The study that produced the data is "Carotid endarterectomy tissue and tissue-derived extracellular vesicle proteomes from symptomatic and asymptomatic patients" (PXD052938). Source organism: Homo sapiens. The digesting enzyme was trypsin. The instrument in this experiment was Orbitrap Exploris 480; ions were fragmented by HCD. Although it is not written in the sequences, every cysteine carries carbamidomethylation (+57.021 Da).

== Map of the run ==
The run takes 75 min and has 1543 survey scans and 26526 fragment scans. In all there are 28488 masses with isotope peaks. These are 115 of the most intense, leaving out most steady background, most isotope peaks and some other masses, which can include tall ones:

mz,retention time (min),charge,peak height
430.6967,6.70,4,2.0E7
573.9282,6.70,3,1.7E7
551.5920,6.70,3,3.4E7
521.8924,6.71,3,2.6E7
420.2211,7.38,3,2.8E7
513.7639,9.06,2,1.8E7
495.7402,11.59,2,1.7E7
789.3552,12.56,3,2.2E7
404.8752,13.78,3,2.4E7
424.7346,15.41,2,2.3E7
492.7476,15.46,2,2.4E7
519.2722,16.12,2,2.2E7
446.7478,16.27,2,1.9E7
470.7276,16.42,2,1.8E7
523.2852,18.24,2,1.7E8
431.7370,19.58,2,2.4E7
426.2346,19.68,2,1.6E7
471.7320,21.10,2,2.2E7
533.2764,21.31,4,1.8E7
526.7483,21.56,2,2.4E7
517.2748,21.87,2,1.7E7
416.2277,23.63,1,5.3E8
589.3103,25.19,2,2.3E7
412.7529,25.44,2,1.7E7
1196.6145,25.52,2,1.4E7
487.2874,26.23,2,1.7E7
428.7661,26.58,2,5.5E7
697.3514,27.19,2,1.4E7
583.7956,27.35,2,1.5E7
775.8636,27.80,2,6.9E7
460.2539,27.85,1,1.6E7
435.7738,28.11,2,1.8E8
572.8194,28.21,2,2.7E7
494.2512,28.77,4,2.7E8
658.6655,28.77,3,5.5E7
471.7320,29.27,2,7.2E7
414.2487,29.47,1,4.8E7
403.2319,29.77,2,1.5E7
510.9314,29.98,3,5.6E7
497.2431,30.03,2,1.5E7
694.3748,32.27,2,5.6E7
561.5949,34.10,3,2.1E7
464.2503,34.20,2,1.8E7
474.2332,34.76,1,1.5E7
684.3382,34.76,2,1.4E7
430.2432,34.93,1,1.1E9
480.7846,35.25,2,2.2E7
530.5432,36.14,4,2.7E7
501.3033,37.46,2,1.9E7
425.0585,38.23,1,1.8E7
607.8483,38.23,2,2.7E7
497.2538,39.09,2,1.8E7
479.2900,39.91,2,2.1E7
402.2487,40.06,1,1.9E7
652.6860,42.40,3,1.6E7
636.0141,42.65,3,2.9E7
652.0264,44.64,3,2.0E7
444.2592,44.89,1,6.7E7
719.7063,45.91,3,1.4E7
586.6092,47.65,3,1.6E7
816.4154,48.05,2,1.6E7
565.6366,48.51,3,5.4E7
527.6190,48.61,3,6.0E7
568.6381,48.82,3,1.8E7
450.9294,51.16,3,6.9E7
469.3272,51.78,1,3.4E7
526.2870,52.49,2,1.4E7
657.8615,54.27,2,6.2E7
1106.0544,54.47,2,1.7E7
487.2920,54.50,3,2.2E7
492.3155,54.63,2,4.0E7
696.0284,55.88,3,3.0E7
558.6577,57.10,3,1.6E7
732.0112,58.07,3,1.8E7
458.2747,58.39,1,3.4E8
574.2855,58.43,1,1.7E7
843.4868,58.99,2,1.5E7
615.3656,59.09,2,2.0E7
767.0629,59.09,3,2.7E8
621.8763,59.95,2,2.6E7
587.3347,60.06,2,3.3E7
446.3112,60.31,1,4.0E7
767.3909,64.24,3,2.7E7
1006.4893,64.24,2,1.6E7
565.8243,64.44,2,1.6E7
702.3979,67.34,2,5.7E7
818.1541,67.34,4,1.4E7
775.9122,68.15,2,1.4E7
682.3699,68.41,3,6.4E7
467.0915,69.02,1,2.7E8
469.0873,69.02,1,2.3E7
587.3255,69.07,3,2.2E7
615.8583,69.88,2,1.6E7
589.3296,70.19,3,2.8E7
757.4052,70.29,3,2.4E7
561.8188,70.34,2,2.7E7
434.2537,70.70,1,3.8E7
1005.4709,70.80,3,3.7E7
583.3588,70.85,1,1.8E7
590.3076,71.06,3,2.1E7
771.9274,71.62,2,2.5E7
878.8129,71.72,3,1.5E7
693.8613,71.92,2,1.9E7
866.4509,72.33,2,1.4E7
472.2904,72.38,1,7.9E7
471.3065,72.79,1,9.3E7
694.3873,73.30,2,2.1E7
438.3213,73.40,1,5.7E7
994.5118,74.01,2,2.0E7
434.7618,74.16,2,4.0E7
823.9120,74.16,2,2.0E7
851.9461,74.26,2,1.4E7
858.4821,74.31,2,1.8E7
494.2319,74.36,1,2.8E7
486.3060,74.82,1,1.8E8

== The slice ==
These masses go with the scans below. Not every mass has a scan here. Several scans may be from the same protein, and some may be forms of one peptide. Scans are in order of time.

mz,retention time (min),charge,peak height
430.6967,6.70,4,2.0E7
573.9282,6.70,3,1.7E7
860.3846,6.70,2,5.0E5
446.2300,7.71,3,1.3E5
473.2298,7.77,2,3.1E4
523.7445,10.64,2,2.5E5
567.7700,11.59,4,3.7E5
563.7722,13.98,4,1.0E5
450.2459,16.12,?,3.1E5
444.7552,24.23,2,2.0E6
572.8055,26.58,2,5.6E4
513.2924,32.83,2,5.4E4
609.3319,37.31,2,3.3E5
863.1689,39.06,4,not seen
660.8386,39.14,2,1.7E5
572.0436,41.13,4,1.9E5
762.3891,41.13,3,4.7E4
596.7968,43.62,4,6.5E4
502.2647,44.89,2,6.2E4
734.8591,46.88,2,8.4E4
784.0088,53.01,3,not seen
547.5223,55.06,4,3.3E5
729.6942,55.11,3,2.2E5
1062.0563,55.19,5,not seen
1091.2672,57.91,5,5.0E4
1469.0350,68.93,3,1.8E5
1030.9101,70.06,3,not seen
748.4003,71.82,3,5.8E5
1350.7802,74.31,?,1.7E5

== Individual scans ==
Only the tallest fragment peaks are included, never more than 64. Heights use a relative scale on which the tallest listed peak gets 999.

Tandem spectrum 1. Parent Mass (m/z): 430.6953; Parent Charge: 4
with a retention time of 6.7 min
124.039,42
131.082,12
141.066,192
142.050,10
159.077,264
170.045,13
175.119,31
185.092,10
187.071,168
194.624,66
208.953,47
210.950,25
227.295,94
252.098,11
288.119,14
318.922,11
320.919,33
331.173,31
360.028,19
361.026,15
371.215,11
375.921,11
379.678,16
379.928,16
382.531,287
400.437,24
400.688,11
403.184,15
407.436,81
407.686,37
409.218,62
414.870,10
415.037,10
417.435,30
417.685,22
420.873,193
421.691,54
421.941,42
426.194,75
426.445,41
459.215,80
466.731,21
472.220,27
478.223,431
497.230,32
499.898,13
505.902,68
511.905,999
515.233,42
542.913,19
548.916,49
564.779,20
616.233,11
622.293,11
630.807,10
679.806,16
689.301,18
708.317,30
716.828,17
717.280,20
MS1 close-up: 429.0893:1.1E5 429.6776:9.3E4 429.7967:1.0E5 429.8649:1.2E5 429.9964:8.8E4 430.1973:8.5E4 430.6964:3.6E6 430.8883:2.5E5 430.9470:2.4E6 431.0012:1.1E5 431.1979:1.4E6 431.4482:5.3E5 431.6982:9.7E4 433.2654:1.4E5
Marked peaks: 511.905: y15^3+, 478.223: y14^3+, 382.531: y11^3+, 159.077: a2, 420.873: y12^3+, 187.071: b2, 459.215: y13^3+, 426.194: p-H2O^4+, 194.624: y3^2+, 409.218: y8^2+, 426.445: p-NH3^4+, 331.173: y6^2+, 175.119: y1, 708.317: y14-NH3^2+, 466.731: y9^2+, 564.779: y11-NH3^2+, 716.828: y14^2+, 679.806: y13-NH3^2+, 288.119: b3, 622.293: y12-NH3^2+, 371.215: y3-NH3, 630.807: y12^2+
Peptide: GETGDDGRDGVGSEGRR
Assignment confidence: confident, 99%

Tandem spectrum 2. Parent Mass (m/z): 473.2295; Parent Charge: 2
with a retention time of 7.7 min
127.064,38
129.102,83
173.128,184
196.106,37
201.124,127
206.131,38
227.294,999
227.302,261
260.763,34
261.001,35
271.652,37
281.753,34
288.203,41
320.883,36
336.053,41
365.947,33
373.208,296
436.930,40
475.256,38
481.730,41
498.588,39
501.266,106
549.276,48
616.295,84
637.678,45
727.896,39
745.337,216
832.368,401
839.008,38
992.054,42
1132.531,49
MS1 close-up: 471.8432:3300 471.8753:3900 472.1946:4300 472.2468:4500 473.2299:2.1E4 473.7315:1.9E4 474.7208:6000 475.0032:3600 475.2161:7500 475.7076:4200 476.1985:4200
Marked peaks: 832.368: y8, 373.208: y3, 745.337: y7, 173.128: a2, 201.124: b2, 501.266: y5, 616.295: y6, 129.102: y1-H2O
Peptide: LSEN[Deamidated]GAPEK
Assignment confidence: confident, 99%

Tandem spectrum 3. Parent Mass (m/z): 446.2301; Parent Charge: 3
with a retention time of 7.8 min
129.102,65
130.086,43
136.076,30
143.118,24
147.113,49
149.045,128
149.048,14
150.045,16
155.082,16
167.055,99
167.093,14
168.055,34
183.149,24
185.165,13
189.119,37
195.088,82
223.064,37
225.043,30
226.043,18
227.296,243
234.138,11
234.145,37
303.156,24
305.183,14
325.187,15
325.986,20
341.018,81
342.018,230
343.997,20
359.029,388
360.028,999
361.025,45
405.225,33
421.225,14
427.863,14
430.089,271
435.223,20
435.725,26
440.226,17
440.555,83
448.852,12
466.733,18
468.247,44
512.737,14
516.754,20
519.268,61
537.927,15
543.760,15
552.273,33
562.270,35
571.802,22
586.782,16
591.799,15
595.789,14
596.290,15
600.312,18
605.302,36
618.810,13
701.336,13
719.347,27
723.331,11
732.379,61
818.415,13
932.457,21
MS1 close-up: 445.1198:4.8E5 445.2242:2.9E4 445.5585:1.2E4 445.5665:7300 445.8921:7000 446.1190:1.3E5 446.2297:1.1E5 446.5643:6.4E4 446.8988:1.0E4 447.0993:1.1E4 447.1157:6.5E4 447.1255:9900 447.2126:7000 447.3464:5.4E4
Marked peaks: 440.555: p-NH3^3+, 195.088: b2, 129.102: y1-H2O, 732.379: b7, 519.268: b5, 147.113: y1, 468.247: y4, 130.086: y1-NH3, 234.145: y2, 605.302: y5, 552.273: b10^2+, 405.225: b4, 136.076: immonium Y, 719.347: y6, 303.156: y5^2+, 571.802: y10^2+, 932.457: y8, 435.223: b8^2+, 516.754: b9^2+, 600.312: y11^2+, 466.733: y8^2+, 440.226: p-H2O^3+, 586.782: b11-H2O^2+, 591.799: y11-NH3^2+, 325.187: int. PIN, 596.290: b11^2+ M+1, 543.760: b10-NH3^2+, 305.183: y3, 595.789: b11^2+, 167.093: a2, 701.336: y6-H2O, 818.415: y7
Peptide: HGPINVNHYASK
Assignment confidence: confident, 99%

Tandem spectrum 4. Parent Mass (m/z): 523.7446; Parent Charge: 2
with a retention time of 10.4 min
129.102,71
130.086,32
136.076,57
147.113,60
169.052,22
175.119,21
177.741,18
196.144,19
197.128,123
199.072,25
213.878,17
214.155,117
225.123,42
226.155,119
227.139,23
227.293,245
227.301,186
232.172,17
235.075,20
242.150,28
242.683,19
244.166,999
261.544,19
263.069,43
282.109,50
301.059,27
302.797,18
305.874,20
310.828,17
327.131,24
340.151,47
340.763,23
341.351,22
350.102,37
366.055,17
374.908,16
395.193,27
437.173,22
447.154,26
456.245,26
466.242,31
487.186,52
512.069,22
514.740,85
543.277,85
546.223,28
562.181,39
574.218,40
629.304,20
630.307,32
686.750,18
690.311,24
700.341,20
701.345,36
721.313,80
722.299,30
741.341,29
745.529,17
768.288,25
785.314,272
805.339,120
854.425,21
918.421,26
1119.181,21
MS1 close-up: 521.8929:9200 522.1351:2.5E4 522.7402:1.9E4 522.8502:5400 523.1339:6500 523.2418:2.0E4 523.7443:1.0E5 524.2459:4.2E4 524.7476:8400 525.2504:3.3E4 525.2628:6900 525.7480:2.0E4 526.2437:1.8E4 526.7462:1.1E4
Marked peaks: 244.166: y2, 785.314: b7-H2O, 805.339: y7, 226.155: y2-H2O, 214.155: a2, 543.277: y5, 514.740: p-H2O^2+, 129.102: y1-H2O, 147.113: y1, 487.186: b4-NH3, 340.151: b3-NH3, 263.069: int. DM[Oxidation], 225.123: b2-NH3, 574.218: b5-NH3, 350.102: int. DM[Oxidation]S, 130.086: y1-NH3, 741.341: y7-CH4SO, 242.150: b2, 447.154: int. DM[Oxidation]SP, 918.421: y8, 456.245: y4, 690.311: y6, 227.139: y2-NH3, 854.425: y8-CH4SO, 235.075: int. M[Oxidation]S
Peptide: QLDM[Oxidation]SPDPK
Assignment confidence: confident, 99%

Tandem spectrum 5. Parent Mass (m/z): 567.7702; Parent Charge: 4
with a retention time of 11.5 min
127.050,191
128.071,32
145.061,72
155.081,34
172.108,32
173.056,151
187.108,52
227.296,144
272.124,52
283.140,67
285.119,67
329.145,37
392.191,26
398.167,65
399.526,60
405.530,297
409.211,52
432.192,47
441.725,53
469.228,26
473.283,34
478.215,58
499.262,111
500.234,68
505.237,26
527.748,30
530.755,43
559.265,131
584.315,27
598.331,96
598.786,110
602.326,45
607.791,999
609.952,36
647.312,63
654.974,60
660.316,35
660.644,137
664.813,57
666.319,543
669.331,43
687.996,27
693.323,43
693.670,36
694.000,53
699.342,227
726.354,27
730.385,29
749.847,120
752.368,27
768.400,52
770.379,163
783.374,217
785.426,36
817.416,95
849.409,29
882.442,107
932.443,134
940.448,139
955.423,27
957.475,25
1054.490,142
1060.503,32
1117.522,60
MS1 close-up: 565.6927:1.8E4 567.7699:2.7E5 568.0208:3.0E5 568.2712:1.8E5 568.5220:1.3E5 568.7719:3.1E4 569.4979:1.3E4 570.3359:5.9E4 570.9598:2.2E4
Marked peaks: 607.791: y11^2+, 666.319: y19^3+, 405.530: y11^3+, 699.342: y20^3+, 770.379: b8, 173.056: b2, 1054.490: b11, 940.448: b10, 932.443: y8, 559.265: y10^2+, 749.847: y14^2+, 598.786: y11-H2O^2+, 598.331: b6, 817.416: y7, 145.061: a2, 500.234: y14^3+, 283.140: int. PGQ, 285.119: int. P[Oxidation]GN, 398.167: int. PGQD, 647.312: y18^3+, 1117.522: y10, 664.813: y12^2+, 272.124: b3, 409.211: y7^2+, 602.326: y5, 693.323: y13^2+, 530.755: y9^2+, 329.145: b4, 155.081: int. PG, 473.283: y4, 1060.503: y9, 527.748: b11^2+, 730.385: y6, 752.368: b8-H2O, 584.315: y5-H2O
Peptide: GDVGIRGDP[Oxidation]GNPGQDSQERGP[Oxidation]K
Assignment confidence: leaning, 75%

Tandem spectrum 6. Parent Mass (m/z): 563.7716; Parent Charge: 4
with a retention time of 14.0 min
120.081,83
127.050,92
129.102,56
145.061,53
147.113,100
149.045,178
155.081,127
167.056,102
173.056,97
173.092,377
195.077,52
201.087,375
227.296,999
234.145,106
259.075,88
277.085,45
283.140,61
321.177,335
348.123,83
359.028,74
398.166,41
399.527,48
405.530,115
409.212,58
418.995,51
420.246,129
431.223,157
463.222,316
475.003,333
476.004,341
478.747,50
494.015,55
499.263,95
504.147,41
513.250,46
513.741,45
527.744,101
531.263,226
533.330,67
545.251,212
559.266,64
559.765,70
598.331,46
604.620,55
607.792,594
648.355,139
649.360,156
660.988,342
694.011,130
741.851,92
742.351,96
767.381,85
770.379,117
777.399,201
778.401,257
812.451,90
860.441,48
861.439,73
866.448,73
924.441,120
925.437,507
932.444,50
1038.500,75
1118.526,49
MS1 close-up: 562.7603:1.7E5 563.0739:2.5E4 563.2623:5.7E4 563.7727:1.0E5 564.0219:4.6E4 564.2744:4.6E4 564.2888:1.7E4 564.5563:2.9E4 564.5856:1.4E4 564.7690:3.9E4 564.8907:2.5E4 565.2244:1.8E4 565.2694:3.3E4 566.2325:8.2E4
Marked peaks: 607.792: y11^2+, 660.988: y19^3+, 694.011: y20^3+, 770.379: b8, 405.530: y11^3+, 147.113: y1, 173.056: b2, 742.351: y14^2+ M+1, 741.851: y14^2+, 1038.500: b11, 559.765: b12-NH3^2+, 559.266: y10^2+, 283.140: int. PGQ, 409.212: y7^2+, 129.102: y1-H2O, 145.061: a2, 932.444: y8, 1118.526: b12-NH3, 598.331: b6, 398.166: int. PGQD
Peptide: GDVGIRGDPGNPGQDSQERGP[Oxidation]K
Assignment confidence: doubtful, 35%

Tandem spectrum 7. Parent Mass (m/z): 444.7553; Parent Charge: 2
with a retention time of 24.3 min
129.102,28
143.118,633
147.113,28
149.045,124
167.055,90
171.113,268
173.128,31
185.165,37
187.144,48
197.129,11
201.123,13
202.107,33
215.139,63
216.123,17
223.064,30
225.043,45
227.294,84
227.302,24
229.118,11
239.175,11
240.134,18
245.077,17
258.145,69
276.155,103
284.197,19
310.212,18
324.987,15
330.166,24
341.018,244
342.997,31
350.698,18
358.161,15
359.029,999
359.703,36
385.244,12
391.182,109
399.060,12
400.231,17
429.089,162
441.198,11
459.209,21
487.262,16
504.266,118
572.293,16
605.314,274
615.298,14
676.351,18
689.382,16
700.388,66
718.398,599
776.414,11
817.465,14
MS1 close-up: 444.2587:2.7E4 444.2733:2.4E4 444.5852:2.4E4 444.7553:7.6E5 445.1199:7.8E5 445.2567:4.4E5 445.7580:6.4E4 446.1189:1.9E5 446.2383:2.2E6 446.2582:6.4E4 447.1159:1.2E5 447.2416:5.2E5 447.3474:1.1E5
Marked peaks: 143.118: a2, 718.398: y6, 605.314: y5, 171.113: b2, 504.266: y4, 391.182: y3, 276.155: y2, 258.145: y2-H2O, 700.388: y6-H2O, 215.139: int. LT, 187.144: int. LT-CO, 359.703: y6^2+, 129.102: y1-H2O, 147.113: y1, 330.166: int. TID, 459.209: int. TIDE, 284.197: b3, 350.698: y6-H2O^2+, 245.077: int. DE, 400.231: y7-H2O^2+, 358.161: int. IDE, 817.465: y7, 201.123: int. ID-CO, 385.244: b4, 197.129: int. LT-H2O, 229.118: int. ID
Peptide: AVLTIDEK
Assignment confidence: confident, 99%

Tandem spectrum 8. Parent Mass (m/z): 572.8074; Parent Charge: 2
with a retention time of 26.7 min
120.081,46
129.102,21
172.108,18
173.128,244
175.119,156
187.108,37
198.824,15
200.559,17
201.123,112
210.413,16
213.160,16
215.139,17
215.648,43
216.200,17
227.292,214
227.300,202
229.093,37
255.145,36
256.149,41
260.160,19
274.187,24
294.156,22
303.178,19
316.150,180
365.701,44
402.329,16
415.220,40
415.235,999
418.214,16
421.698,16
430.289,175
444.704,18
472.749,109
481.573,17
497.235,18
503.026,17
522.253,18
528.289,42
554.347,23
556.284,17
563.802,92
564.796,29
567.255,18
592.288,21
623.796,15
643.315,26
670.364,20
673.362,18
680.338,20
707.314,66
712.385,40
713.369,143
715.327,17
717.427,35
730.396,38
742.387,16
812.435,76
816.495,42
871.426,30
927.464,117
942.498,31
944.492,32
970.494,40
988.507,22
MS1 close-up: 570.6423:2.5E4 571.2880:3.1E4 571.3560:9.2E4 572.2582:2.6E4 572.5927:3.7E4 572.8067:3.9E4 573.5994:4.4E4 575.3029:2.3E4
Marked peaks: 415.235: y7^2+, 173.128: a2, 316.150: b3, 430.289: y3, 175.119: y1, 713.369: y6-NH3, 927.464: y8-NH3, 201.123: b2, 472.749: y8^2+, 563.802: p-H2O^2+, 812.435: y7-NH3, 365.701: y6^2+, 528.289: y4-NH3, 970.494: b9, 415.220: b4, 712.385: y6-H2O, 730.396: y6, 944.492: y8, 942.498: a9, 871.426: b8, 274.187: y2, 715.327: b7
Peptide: SLDVGQDRVR
Assignment confidence: confident, 99%

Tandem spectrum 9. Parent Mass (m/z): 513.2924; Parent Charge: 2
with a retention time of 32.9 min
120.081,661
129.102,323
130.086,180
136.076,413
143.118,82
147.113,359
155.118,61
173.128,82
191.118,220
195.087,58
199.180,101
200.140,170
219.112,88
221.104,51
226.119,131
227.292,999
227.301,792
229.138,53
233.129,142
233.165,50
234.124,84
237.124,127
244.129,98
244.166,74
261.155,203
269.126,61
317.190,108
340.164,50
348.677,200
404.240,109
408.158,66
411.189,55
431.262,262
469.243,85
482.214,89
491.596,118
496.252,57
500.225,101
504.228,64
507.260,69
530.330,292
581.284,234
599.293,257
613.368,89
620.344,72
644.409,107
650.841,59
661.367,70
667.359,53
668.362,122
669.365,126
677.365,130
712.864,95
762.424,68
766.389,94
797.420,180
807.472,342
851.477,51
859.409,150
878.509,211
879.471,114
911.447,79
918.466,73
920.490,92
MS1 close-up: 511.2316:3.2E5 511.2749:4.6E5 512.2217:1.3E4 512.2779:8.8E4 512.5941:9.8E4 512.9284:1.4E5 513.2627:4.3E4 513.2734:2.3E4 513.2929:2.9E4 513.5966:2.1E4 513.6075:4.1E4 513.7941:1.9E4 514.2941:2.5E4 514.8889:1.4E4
Marked peaks: 120.081: immonium F, 136.076: immonium Y, 147.113: y1, 807.472: y6, 129.102: y1-H2O, 191.118: a2, 878.509: y7, 130.086: y1-NH3, 879.471: b7, 404.240: y6^2+, 644.409: y5, 766.389: b6, 219.112: b2, 851.477: a7
Peptide: FAYDRLIK
Assignment confidence: confident, 98%
Probable second peptide in the scan: NFHTVPYM[Oxidation]VGINK (3+), giving 261.155: y2, 431.262: y4, 500.225: b4, 530.330: y5, 599.293: b5, 677.365: y6, 859.409: b7

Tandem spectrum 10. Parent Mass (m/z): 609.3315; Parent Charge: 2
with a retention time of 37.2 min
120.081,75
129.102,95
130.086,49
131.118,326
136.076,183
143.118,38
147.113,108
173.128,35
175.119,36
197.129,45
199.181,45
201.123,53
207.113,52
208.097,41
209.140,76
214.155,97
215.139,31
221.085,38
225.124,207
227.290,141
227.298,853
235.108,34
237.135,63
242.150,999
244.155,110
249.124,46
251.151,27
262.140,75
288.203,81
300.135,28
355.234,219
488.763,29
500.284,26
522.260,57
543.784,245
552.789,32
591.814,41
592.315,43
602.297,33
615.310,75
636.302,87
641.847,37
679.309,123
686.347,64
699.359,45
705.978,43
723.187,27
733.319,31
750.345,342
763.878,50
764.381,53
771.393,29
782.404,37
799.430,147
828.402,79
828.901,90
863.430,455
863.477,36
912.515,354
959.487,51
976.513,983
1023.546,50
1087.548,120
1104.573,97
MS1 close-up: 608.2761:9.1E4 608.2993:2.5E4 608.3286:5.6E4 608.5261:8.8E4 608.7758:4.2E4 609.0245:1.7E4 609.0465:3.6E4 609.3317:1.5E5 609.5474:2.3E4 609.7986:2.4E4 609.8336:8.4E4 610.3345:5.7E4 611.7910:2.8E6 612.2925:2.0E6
Marked peaks: 242.150: b2, 976.513: y8, 863.430: y7, 912.515: y8-CH4SO, 750.345: y6, 543.784: y9-H2O^2+, 355.234: b3, 225.124: b2-NH3, 799.430: y7-CH4SO, 1087.548: y9-NH3, 147.113: y1, 1104.573: y9, 214.155: a2, 129.102: y1-H2O, 636.302: y5, 262.140: y2, 686.347: y6-CH4SO, 522.260: y4, 959.487: y8-NH3, 130.086: y1-NH3, 552.789: y9^2+, 733.319: y6-NH3, 488.763: y8^2+
Peptide: IQLINNM[Oxidation]LDK
Assignment confidence: confident, 99%

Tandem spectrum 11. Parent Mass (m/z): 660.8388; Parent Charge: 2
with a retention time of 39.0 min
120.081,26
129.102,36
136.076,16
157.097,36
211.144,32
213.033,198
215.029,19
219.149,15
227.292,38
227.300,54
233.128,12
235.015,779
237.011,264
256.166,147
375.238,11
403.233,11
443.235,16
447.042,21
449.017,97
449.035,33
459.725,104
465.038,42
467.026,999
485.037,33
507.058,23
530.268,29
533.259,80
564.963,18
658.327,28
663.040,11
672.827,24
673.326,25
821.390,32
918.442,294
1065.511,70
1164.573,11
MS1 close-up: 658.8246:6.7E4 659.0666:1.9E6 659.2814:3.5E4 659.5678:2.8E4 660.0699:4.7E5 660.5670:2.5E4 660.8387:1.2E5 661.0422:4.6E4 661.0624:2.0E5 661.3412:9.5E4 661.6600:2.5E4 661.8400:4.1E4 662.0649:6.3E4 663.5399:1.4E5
Marked peaks: 918.442: y8, 256.166: b3, 459.725: y8^2+, 533.259: y9^2+, 1065.511: y9, 129.102: a2, 157.097: b2, 821.390: y7, 530.268: y5, 658.327: y6, 120.081: immonium F, 443.235: y4, 136.076: immonium Y, 403.233: b4, 375.238: a4, 1164.573: y10
Peptide: GVVFPYQSPNGR
Assignment confidence: confident, 99%

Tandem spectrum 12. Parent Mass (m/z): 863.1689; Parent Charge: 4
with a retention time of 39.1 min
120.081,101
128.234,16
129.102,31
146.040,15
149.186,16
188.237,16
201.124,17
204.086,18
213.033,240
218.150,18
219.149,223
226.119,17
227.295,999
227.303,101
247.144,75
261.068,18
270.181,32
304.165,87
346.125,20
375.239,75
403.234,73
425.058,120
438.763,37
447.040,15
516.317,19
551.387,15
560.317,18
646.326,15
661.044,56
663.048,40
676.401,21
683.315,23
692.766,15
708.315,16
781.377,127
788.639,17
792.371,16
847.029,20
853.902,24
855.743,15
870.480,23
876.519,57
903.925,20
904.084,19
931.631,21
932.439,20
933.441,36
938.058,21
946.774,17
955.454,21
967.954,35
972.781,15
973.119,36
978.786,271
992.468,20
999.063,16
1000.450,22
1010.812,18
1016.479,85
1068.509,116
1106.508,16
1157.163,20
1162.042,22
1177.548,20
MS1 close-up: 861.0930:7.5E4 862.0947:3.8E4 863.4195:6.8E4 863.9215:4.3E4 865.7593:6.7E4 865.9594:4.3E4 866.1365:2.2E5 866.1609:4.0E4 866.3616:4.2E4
Marked peaks: 978.786: y29^3+, 219.149: a2, 781.377: y15^2+, 120.081: immonium F, 304.165: b3, 1016.479: y30^3+, 247.144: b2, 375.239: a4, 403.234: b4, 967.954: y20^2+, 270.181: int. GVI, 129.102: y1-H2O, 683.315: y13^2+, 932.439: y19^2+, 1177.548: y11, 903.925: y18^2+, 992.468: y9, 346.125: int. TED, 516.317: b5, 560.317: y5, 218.150: y2, 201.124: y2-NH3, 1106.508: y10
Peptide: FVGVIPQYHSSVNSAGSSAPVSTANSTEDARDAK
Assignment confidence: fairly confident, 90%

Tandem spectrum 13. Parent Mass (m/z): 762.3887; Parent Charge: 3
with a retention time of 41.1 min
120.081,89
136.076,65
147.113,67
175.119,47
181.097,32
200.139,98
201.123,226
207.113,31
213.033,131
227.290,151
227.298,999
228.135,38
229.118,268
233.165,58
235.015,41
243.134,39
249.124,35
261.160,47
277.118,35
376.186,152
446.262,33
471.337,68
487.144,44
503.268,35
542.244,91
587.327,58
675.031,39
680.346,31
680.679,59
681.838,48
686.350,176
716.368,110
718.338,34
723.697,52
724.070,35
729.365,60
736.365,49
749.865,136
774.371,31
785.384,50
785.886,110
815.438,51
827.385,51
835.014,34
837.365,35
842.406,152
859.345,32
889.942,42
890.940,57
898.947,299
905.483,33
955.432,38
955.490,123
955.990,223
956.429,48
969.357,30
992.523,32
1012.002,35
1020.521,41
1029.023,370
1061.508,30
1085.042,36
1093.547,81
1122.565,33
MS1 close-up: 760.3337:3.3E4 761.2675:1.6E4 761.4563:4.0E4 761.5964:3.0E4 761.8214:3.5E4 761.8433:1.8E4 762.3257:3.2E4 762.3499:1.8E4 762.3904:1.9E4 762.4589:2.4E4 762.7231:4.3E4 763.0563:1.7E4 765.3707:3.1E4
Marked peaks: 1029.023: y18^2+, 898.947: y16^2+, 229.118: b2, 201.123: a2, 955.990: y17^2+ M+1, 686.350: y18^3+, 376.186: b3, 842.406: y15^2+, 749.865: y13^2+, 955.490: y17^2+, 716.368: y6, 120.081: immonium F, 1093.547: y19^2+, 729.365: y19^3+, 587.327: y5, 815.438: y7, 175.119: y1, 889.942: y16-H2O^2+
Peptide: VEFLLNAHSSKDEVQ[Deamidated]NAVQR
Assignment confidence: fairly confident, 90%

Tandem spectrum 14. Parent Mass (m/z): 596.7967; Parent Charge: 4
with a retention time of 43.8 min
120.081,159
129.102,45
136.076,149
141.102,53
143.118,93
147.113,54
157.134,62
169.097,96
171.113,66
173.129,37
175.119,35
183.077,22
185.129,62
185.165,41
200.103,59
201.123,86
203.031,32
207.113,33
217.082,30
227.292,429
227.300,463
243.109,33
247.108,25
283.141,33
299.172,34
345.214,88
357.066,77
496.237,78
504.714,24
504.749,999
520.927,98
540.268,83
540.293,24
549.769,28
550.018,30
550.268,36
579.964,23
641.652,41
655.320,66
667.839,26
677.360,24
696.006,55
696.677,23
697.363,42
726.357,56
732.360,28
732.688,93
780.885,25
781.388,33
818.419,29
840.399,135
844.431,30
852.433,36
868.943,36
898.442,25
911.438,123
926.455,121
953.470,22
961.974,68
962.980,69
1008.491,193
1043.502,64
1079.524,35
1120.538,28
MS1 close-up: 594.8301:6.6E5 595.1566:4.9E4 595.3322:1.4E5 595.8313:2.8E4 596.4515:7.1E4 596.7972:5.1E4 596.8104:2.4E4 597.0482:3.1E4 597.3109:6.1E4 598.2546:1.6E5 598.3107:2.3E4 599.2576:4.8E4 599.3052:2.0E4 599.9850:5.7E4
Marked peaks: 120.081: immonium F, 136.076: immonium Y, 926.455: y15^2+, 143.118: a2, 345.214: y3, 961.974: y16^2+, 171.113: b2, 1043.502: y17^2+, 696.006: y17^3+, 147.113: y1, 129.102: y1-H2O, 697.363: y6, 641.652: y16^3+, 868.943: y14^2+, 299.172: b3, 844.431: y7, 818.419: y13^2+
Peptide: VAQYADTVRPEFYFNTHPTK
Assignment confidence: confident, 99%

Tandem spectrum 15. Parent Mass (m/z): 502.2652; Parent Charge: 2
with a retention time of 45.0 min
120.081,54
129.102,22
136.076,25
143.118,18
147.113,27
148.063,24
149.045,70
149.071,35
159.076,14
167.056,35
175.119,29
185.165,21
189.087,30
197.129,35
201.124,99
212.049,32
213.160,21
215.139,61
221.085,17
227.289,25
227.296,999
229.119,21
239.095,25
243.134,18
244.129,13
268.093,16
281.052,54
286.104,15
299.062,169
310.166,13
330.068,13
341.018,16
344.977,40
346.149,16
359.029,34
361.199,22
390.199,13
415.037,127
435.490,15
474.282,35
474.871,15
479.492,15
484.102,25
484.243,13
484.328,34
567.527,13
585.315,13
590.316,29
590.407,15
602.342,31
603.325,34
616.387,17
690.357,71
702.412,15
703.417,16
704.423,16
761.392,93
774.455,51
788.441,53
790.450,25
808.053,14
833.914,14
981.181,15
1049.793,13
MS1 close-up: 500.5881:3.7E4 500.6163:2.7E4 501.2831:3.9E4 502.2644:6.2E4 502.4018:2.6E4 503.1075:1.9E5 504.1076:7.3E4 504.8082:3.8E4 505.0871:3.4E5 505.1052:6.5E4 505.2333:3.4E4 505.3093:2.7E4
Marked peaks: 761.392: y6, 690.357: y5, 215.139: a2, 474.282: y3, 603.325: y4, 175.119: y1, 361.199: y2, 243.134: b2, 585.315: y4-H2O
Peptide: ELASELWR
Assignment confidence: fairly confident, 90%

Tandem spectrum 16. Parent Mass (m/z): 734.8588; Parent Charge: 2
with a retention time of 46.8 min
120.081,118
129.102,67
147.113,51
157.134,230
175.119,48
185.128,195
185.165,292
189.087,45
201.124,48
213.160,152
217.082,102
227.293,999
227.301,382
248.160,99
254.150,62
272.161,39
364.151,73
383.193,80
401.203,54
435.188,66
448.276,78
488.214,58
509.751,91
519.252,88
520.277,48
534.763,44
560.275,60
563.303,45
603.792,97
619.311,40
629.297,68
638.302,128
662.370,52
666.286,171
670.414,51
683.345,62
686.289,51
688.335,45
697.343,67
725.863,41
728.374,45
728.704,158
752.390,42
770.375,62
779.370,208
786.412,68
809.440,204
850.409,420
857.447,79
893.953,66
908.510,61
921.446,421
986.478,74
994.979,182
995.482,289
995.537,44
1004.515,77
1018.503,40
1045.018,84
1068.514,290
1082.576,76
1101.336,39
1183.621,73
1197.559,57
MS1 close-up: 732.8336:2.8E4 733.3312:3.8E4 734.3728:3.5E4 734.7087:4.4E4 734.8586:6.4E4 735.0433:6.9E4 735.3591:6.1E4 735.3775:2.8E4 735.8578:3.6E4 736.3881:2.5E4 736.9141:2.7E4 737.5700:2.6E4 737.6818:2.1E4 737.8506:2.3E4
Marked peaks: 921.446: y8, 850.409: y7, 1068.514: y9, 157.134: a2, 779.370: y6, 185.128: b2, 666.286: y5, 120.081: immonium F, 519.252: y4, 383.193: b4-H2O, 857.447: y8-CH4SO, 1004.515: y9-CH4SO, 364.151: int. SEF, 786.412: y7-CH4SO, 435.188: int. SEFA, 254.150: b3-H2O, 1197.559: y10, 401.203: b4, 175.119: y1, 534.763: y9^2+, 619.311: b6, 272.161: b3
Peptide: ALSEFAALM[Oxidation]NTER
Assignment confidence: confident, 99%

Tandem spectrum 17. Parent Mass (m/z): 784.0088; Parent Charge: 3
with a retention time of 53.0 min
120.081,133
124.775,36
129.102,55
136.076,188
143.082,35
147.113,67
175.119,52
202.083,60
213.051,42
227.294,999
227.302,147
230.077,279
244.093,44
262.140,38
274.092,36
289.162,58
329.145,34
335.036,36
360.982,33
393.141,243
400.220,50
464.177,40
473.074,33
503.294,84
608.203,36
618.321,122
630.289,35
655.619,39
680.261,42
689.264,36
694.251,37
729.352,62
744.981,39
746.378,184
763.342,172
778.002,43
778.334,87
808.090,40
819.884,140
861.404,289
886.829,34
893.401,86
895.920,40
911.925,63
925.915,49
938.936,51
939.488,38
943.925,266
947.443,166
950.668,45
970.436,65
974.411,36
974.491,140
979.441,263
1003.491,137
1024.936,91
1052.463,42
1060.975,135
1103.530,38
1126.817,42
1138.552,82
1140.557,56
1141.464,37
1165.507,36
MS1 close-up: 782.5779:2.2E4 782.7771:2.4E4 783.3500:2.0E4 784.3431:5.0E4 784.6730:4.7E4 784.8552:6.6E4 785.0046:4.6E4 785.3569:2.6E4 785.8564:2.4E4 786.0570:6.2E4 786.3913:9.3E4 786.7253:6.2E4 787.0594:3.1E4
Marked peaks: 861.404: y7, 230.077: b2, 943.925: y16^2+, 979.441: y17^2+, 393.141: b3, 136.076: immonium Y, 746.378: y6, 763.342: y13^2+, 947.443: y17-CH4SO^2+, 819.884: y14^2+, 974.491: y8, 1060.975: y18^2+, 618.321: y5, 778.334: p-NH3^3+, 893.401: y15^2+, 503.294: y4, 970.436: y17-H2O^2+, 911.925: y16-CH4SO^2+, 729.352: y6-NH3, 202.083: a2, 289.162: y2, 175.119: y1, 244.093: int. DQ, 778.002: p-H2O^3+, 1052.463: y18-NH3^2+, 213.051: b2-NH3, 464.177: b4, 1103.530: y9, 694.251: b6-H2O
Peptide: NDYATM[Oxidation]LPDSTEIDQDTINR with a sodium ion in place of a proton (+21.982 Da); the site is not settled
Assignment confidence: fairly confident, 90%

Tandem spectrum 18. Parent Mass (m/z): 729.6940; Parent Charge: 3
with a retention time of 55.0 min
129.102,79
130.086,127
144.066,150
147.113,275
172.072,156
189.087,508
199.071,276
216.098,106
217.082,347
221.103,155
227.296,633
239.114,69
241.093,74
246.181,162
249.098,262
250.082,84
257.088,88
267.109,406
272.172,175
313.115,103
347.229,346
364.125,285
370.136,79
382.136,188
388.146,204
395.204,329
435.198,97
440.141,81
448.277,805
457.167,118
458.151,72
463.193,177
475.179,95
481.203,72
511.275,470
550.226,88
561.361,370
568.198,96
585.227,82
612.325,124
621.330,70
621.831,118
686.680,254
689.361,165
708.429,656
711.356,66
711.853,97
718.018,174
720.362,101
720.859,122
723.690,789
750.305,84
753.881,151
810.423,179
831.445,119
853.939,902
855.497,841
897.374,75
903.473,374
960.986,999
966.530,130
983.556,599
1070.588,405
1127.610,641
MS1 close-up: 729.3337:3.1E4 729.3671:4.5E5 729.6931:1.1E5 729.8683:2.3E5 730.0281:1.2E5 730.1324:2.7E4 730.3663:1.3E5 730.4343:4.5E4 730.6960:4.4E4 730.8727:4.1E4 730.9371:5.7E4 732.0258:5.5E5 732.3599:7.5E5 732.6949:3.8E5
Marked peaks: 960.986: y16^2+, 853.939: y14^2+, 723.690: p-H2O^3+, 511.275: y8^2+, 267.109: b2, 903.473: y15^2+, 395.204: y3, 364.125: b3-H2O, 249.098: b2-H2O, 686.680: y17^3+, 382.136: b3, 810.423: y13^2+, 463.193: b4-H2O, 689.361: y11^2+, 753.881: y12^2+, 550.226: b5-H2O, 481.203: b4, 239.114: a2
Peptide: EHDVSLEIQDLRLEDYGR
Assignment confidence: fairly confident, 90%
Probable second peptide in the scan: DTNGSQFFITTVK (2+), giving 147.113: y1, 217.082: b2, 246.181: y2, 347.229: y3, 388.146: b4, 448.277: y4, 475.179: b5, 561.361: y5, 708.429: y6, 750.305: b7, 855.497: y7, 897.374: b8, 983.556: y8, 1070.588: y9, 1127.610: y10

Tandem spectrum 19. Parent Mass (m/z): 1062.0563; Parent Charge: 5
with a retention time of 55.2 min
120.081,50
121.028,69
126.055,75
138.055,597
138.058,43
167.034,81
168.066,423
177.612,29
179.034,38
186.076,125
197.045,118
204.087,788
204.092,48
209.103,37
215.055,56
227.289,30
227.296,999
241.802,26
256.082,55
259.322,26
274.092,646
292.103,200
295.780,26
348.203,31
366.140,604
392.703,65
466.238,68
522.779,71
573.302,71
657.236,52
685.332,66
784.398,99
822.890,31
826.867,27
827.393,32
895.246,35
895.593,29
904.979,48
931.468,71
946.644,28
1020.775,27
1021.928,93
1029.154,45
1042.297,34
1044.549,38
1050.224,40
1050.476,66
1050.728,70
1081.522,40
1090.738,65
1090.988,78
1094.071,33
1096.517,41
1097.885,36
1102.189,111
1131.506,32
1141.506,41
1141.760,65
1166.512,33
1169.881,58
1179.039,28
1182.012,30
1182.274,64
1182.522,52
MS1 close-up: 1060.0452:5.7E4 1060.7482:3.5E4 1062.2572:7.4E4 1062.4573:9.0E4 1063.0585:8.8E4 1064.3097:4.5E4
Marked peaks: 204.087: oxonium HexNAc, 274.092: oxonium NeuAc-H2O, 366.140: oxonium HexHexNAc, 138.055: oxonium HexNAc fragment, 168.066: oxonium HexNAc-2H2O, 292.103: oxonium NeuAc, 186.076: oxonium HexNAc-H2O, 1102.189: Y1^3+, 784.398: b7, 573.302: b10^2+, 931.468: b8, 522.779: b9^2+, 466.238: b8^2+, 685.332: b6, 392.703: b7^2+, 1169.881: Y2^3+, 657.236: oxonium HexHexNAcNeuAc, 120.081: immonium F, 1044.549: b9, 209.103: b2
Peptide: HAELSFVFLTDGVTGN[Glycan:HexNAc4Hex5NeuAc2]DSLHESAHSM[Oxidation]RK
Assignment confidence: fairly confident, 90%

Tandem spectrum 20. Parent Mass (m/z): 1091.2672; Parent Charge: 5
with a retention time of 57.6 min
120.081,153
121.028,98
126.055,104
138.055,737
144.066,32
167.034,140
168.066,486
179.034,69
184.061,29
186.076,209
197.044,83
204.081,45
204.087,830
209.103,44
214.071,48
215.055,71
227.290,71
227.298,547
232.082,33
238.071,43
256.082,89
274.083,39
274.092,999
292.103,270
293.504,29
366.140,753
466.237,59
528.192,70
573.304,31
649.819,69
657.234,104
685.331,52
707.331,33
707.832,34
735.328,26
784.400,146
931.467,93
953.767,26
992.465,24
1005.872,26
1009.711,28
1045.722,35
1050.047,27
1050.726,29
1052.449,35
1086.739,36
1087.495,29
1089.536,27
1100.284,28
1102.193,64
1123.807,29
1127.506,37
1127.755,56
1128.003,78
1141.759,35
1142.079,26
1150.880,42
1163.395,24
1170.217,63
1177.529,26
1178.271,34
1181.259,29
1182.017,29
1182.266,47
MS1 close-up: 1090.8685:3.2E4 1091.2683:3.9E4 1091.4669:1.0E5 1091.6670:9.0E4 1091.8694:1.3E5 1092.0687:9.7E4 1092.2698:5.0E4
Marked peaks: 274.092: oxonium NeuAc-H2O, 204.087: oxonium HexNAc, 366.140: oxonium HexHexNAc, 138.055: oxonium HexNAc fragment, 168.066: oxonium HexNAc-2H2O, 292.103: oxonium NeuAc, 186.076: oxonium HexNAc-H2O, 120.081: immonium F, 784.400: b7, 657.234: oxonium HexHexNAcNeuAc, 931.467: b8, 528.192: oxonium Hex2HexNAc, 649.819: y11^2+, 1102.193: Y1^3+, 466.237: b8^2+, 685.331: b6, 209.103: b2, 1150.880: Y1+Fuc^3+, 707.832: y12^2+ M+1, 707.331: y12^2+, 144.066: oxonium HexNAc fragment, 573.304: b10^2+
Peptide: HAELSFVFLTDGVTGN[Glycan:HexNAc4Hex5Fuc1NeuAc2]DSLHESAHSM[Oxidation]RK
Assignment confidence: fairly confident, 90%

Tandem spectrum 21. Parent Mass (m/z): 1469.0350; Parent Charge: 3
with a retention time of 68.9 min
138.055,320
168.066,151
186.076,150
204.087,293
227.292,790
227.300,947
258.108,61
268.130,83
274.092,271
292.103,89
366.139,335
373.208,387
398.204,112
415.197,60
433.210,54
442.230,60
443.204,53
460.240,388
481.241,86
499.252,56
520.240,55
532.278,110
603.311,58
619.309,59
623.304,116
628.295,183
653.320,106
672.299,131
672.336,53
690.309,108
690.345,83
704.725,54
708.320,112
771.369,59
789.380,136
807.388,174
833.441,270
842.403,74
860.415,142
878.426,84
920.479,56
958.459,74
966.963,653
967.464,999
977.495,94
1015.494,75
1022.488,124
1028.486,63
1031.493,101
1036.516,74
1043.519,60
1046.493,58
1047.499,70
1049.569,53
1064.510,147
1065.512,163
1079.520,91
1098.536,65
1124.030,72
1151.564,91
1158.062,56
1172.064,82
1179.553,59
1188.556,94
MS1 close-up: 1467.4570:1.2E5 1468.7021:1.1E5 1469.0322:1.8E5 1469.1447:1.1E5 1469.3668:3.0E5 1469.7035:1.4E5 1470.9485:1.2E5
Marked peaks: none made
Peptide: not identified

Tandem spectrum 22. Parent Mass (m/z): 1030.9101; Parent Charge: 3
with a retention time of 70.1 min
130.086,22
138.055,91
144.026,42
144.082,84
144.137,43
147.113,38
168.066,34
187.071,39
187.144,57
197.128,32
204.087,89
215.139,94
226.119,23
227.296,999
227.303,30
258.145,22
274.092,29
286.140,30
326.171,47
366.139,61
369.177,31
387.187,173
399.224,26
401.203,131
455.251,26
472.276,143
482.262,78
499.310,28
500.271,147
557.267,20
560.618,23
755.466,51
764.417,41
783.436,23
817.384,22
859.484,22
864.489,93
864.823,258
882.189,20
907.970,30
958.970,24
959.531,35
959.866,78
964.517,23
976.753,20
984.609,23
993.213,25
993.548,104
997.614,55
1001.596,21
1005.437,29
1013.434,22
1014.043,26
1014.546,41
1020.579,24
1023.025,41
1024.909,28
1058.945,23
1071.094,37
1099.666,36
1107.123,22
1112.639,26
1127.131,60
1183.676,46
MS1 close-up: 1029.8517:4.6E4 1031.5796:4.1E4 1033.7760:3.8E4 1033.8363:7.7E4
Marked peaks: 387.187: int. TEGV, 500.271: b5, 472.276: a5, 401.203: b4, 215.139: b2, 482.262: b5-H2O, 959.866: y27^3+ M+1, 1127.131: y21^2+, 187.144: a2, 997.614: y9, 326.171: b3-H2O, 1183.676: y22^2+, 1014.546: y19^2+ M+1, 764.417: y14^2+, 147.113: y1, 959.531: y27^3+, 197.128: b2-H2O, 907.970: y17^2+, 286.140: int. EGV, 499.310: y9^2+, 1024.909: p-H2O^3+, 1112.639: y10, 1014.043: y19^2+, 993.213: y28^3+, 964.517: y18^2+, 130.086: y1-NH3
Peptide: ITEGVPQLLIVLTADRSGDDVRNPSVVVK
Assignment confidence: fairly confident, 90%

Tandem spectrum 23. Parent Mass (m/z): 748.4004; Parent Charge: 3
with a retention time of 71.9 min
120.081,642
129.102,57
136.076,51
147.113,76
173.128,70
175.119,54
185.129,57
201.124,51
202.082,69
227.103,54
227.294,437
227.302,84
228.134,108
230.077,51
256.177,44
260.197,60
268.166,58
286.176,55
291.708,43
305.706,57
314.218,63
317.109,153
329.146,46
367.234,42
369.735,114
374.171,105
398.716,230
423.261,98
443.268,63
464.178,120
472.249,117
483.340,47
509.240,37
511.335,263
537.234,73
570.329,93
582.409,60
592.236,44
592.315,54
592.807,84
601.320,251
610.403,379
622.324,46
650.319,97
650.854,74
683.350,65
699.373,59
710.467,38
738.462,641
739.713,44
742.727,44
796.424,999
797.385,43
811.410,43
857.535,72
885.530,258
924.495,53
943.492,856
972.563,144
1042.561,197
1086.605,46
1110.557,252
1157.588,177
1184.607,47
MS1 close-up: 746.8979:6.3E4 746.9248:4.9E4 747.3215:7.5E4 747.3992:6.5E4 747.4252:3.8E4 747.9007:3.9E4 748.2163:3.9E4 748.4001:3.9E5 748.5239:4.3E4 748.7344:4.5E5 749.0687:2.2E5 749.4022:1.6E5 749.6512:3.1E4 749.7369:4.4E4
Marked peaks: 796.424: y6, 943.492: y7, 120.081: b2-NH3^2+, 738.462: b7, 610.403: b6, 511.335: b5, 885.530: b8, 601.320: b11^2+, 398.716: y6^2+, 1042.561: y8, 1157.588: y9, 317.109: int. SND, 972.563: b9, 464.178: int. FSND, 472.249: y7^2+, 369.735: b7^2+, 228.134: int. VQ, 374.171: int. FPE, 423.261: y3, 650.319: int. PEFYL, 570.329: y4, 592.807: b11-NH3^2+, 147.113: y1, 650.854: b12^2+, 537.234: int. PEFY, 857.535: a8, 202.082: int. SN, 443.268: b8^2+, 260.197: y2, 582.409: a6, 699.373: y5, 129.102: y1-H2O, 305.706: b6^2+, 227.103: int. PE, 592.315: b11-H2O^2+, 230.077: int. ND, 136.076: immonium Y, 483.340: a5, 1184.607: b11-NH3, 329.146: int. NDV, 1086.605: b10, 256.177: b2, 742.727: p-NH3^3+, 710.467: a7
Peptide: VRVGVVQFSNDVFPEFYLK
Assignment confidence: confident, 99%

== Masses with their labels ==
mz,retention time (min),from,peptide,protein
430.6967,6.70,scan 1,GETGDDGRDGVGSEGRR,COL6A3
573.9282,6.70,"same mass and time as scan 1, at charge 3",GETGDDGRDGVGSEGRR,COL6A3
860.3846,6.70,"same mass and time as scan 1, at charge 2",GETGDDGRDGVGSEGRR,COL6A3
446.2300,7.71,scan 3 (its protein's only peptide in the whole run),HGPINVNHYASK,NINJ1 (rests on one peptide)
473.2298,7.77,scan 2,LSEN[Deamidated]GAPEK,HAPLN3
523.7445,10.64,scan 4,QLDM[Oxidation]SPDPK,COL6A3
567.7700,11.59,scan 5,GDVGIRGDP[Oxidation]GNPGQDSQERGP[Oxidation]K (uncertain),"COL6A3, if the peptide is right"
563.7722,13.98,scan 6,GDVGIRGDPGNPGQDSQERGP[Oxidation]K (only a guess),"COL6A3, if the peptide is right"
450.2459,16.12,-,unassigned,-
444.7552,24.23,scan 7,AVLTIDEK,SERPINA1 (or a close relative)
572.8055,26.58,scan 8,SLDVGQDRVR,COL6A3
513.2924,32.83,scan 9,FAYDRLIK,COL6A2
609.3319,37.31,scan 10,IQLINNM[Oxidation]LDK,PGK1
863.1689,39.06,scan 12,FVGVIPQYHSSVNSAGSSAPVSTANSTEDARDAK,RFTN1
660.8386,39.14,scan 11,GVVFPYQSPNGR,HAPLN3
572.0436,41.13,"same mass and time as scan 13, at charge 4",VEFLLNAHSSKDEVQ[Deamidated]NAVQR,COL6A3
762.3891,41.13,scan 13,VEFLLNAHSSKDEVQ[Deamidated]NAVQR,COL6A3
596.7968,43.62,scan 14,VAQYADTVRPEFYFNTHPTK,COL6A3
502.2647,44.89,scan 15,ELASELWR,NPR1
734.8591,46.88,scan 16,ALSEFAALM[Oxidation]NTER,CD109
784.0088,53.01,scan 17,NDYATM[Oxidation]LPDSTEIDQDTINR + a sodium ion in place of a proton (+21.982 Da) (site open),COL6A2
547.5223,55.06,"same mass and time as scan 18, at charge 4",EHDVSLEIQDLRLEDYGR,HAPLN3
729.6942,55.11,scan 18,EHDVSLEIQDLRLEDYGR,HAPLN3
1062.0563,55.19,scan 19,HAELSFVFLTDGVTGN[Glycan:HexNAc4Hex5NeuAc2]DSLHESAHSM[Oxidation]RK,COL6A2
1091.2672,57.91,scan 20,HAELSFVFLTDGVTGN[Glycan:HexNAc4Hex5Fuc1NeuAc2]DSLHESAHSM[Oxidation]RK,COL6A2
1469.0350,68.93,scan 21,unassigned,-
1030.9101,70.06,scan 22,ITEGVPQLLIVLTADRSGDDVRNPSVVVK,COL6A3
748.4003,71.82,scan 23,VRVGVVQFSNDVFPEFYLK,COL6A3
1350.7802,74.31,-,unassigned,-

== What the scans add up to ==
- Scans 1, 4, 8, 13, 14, 22 and 23: 7 peptides of Collagen alpha-3(VI) chain (COL6A3, P12111). These scans cover residues 486-505, 1057-1066, 1128-1156, 1282-1301, 1473-1491, 2291-2307 and 2648-2656 of its 3177 residues. Scans 5 and 6 may belong here too.
- Scans 2, 11 and 18: 3 peptides of Hyaluronan and proteoglycan link protein 3 (HAPLN3, Q96S86). These scans cover residues 91-99, 126-143 and 165-176 of its 360 residues.
- Scans 9, 17, 19 and 20: 3 peptides of Collagen alpha-2(VI) chain (COL6A2, P12110). These scans cover residues 214-233, 709-716 and 939-966 of its 1019 residues.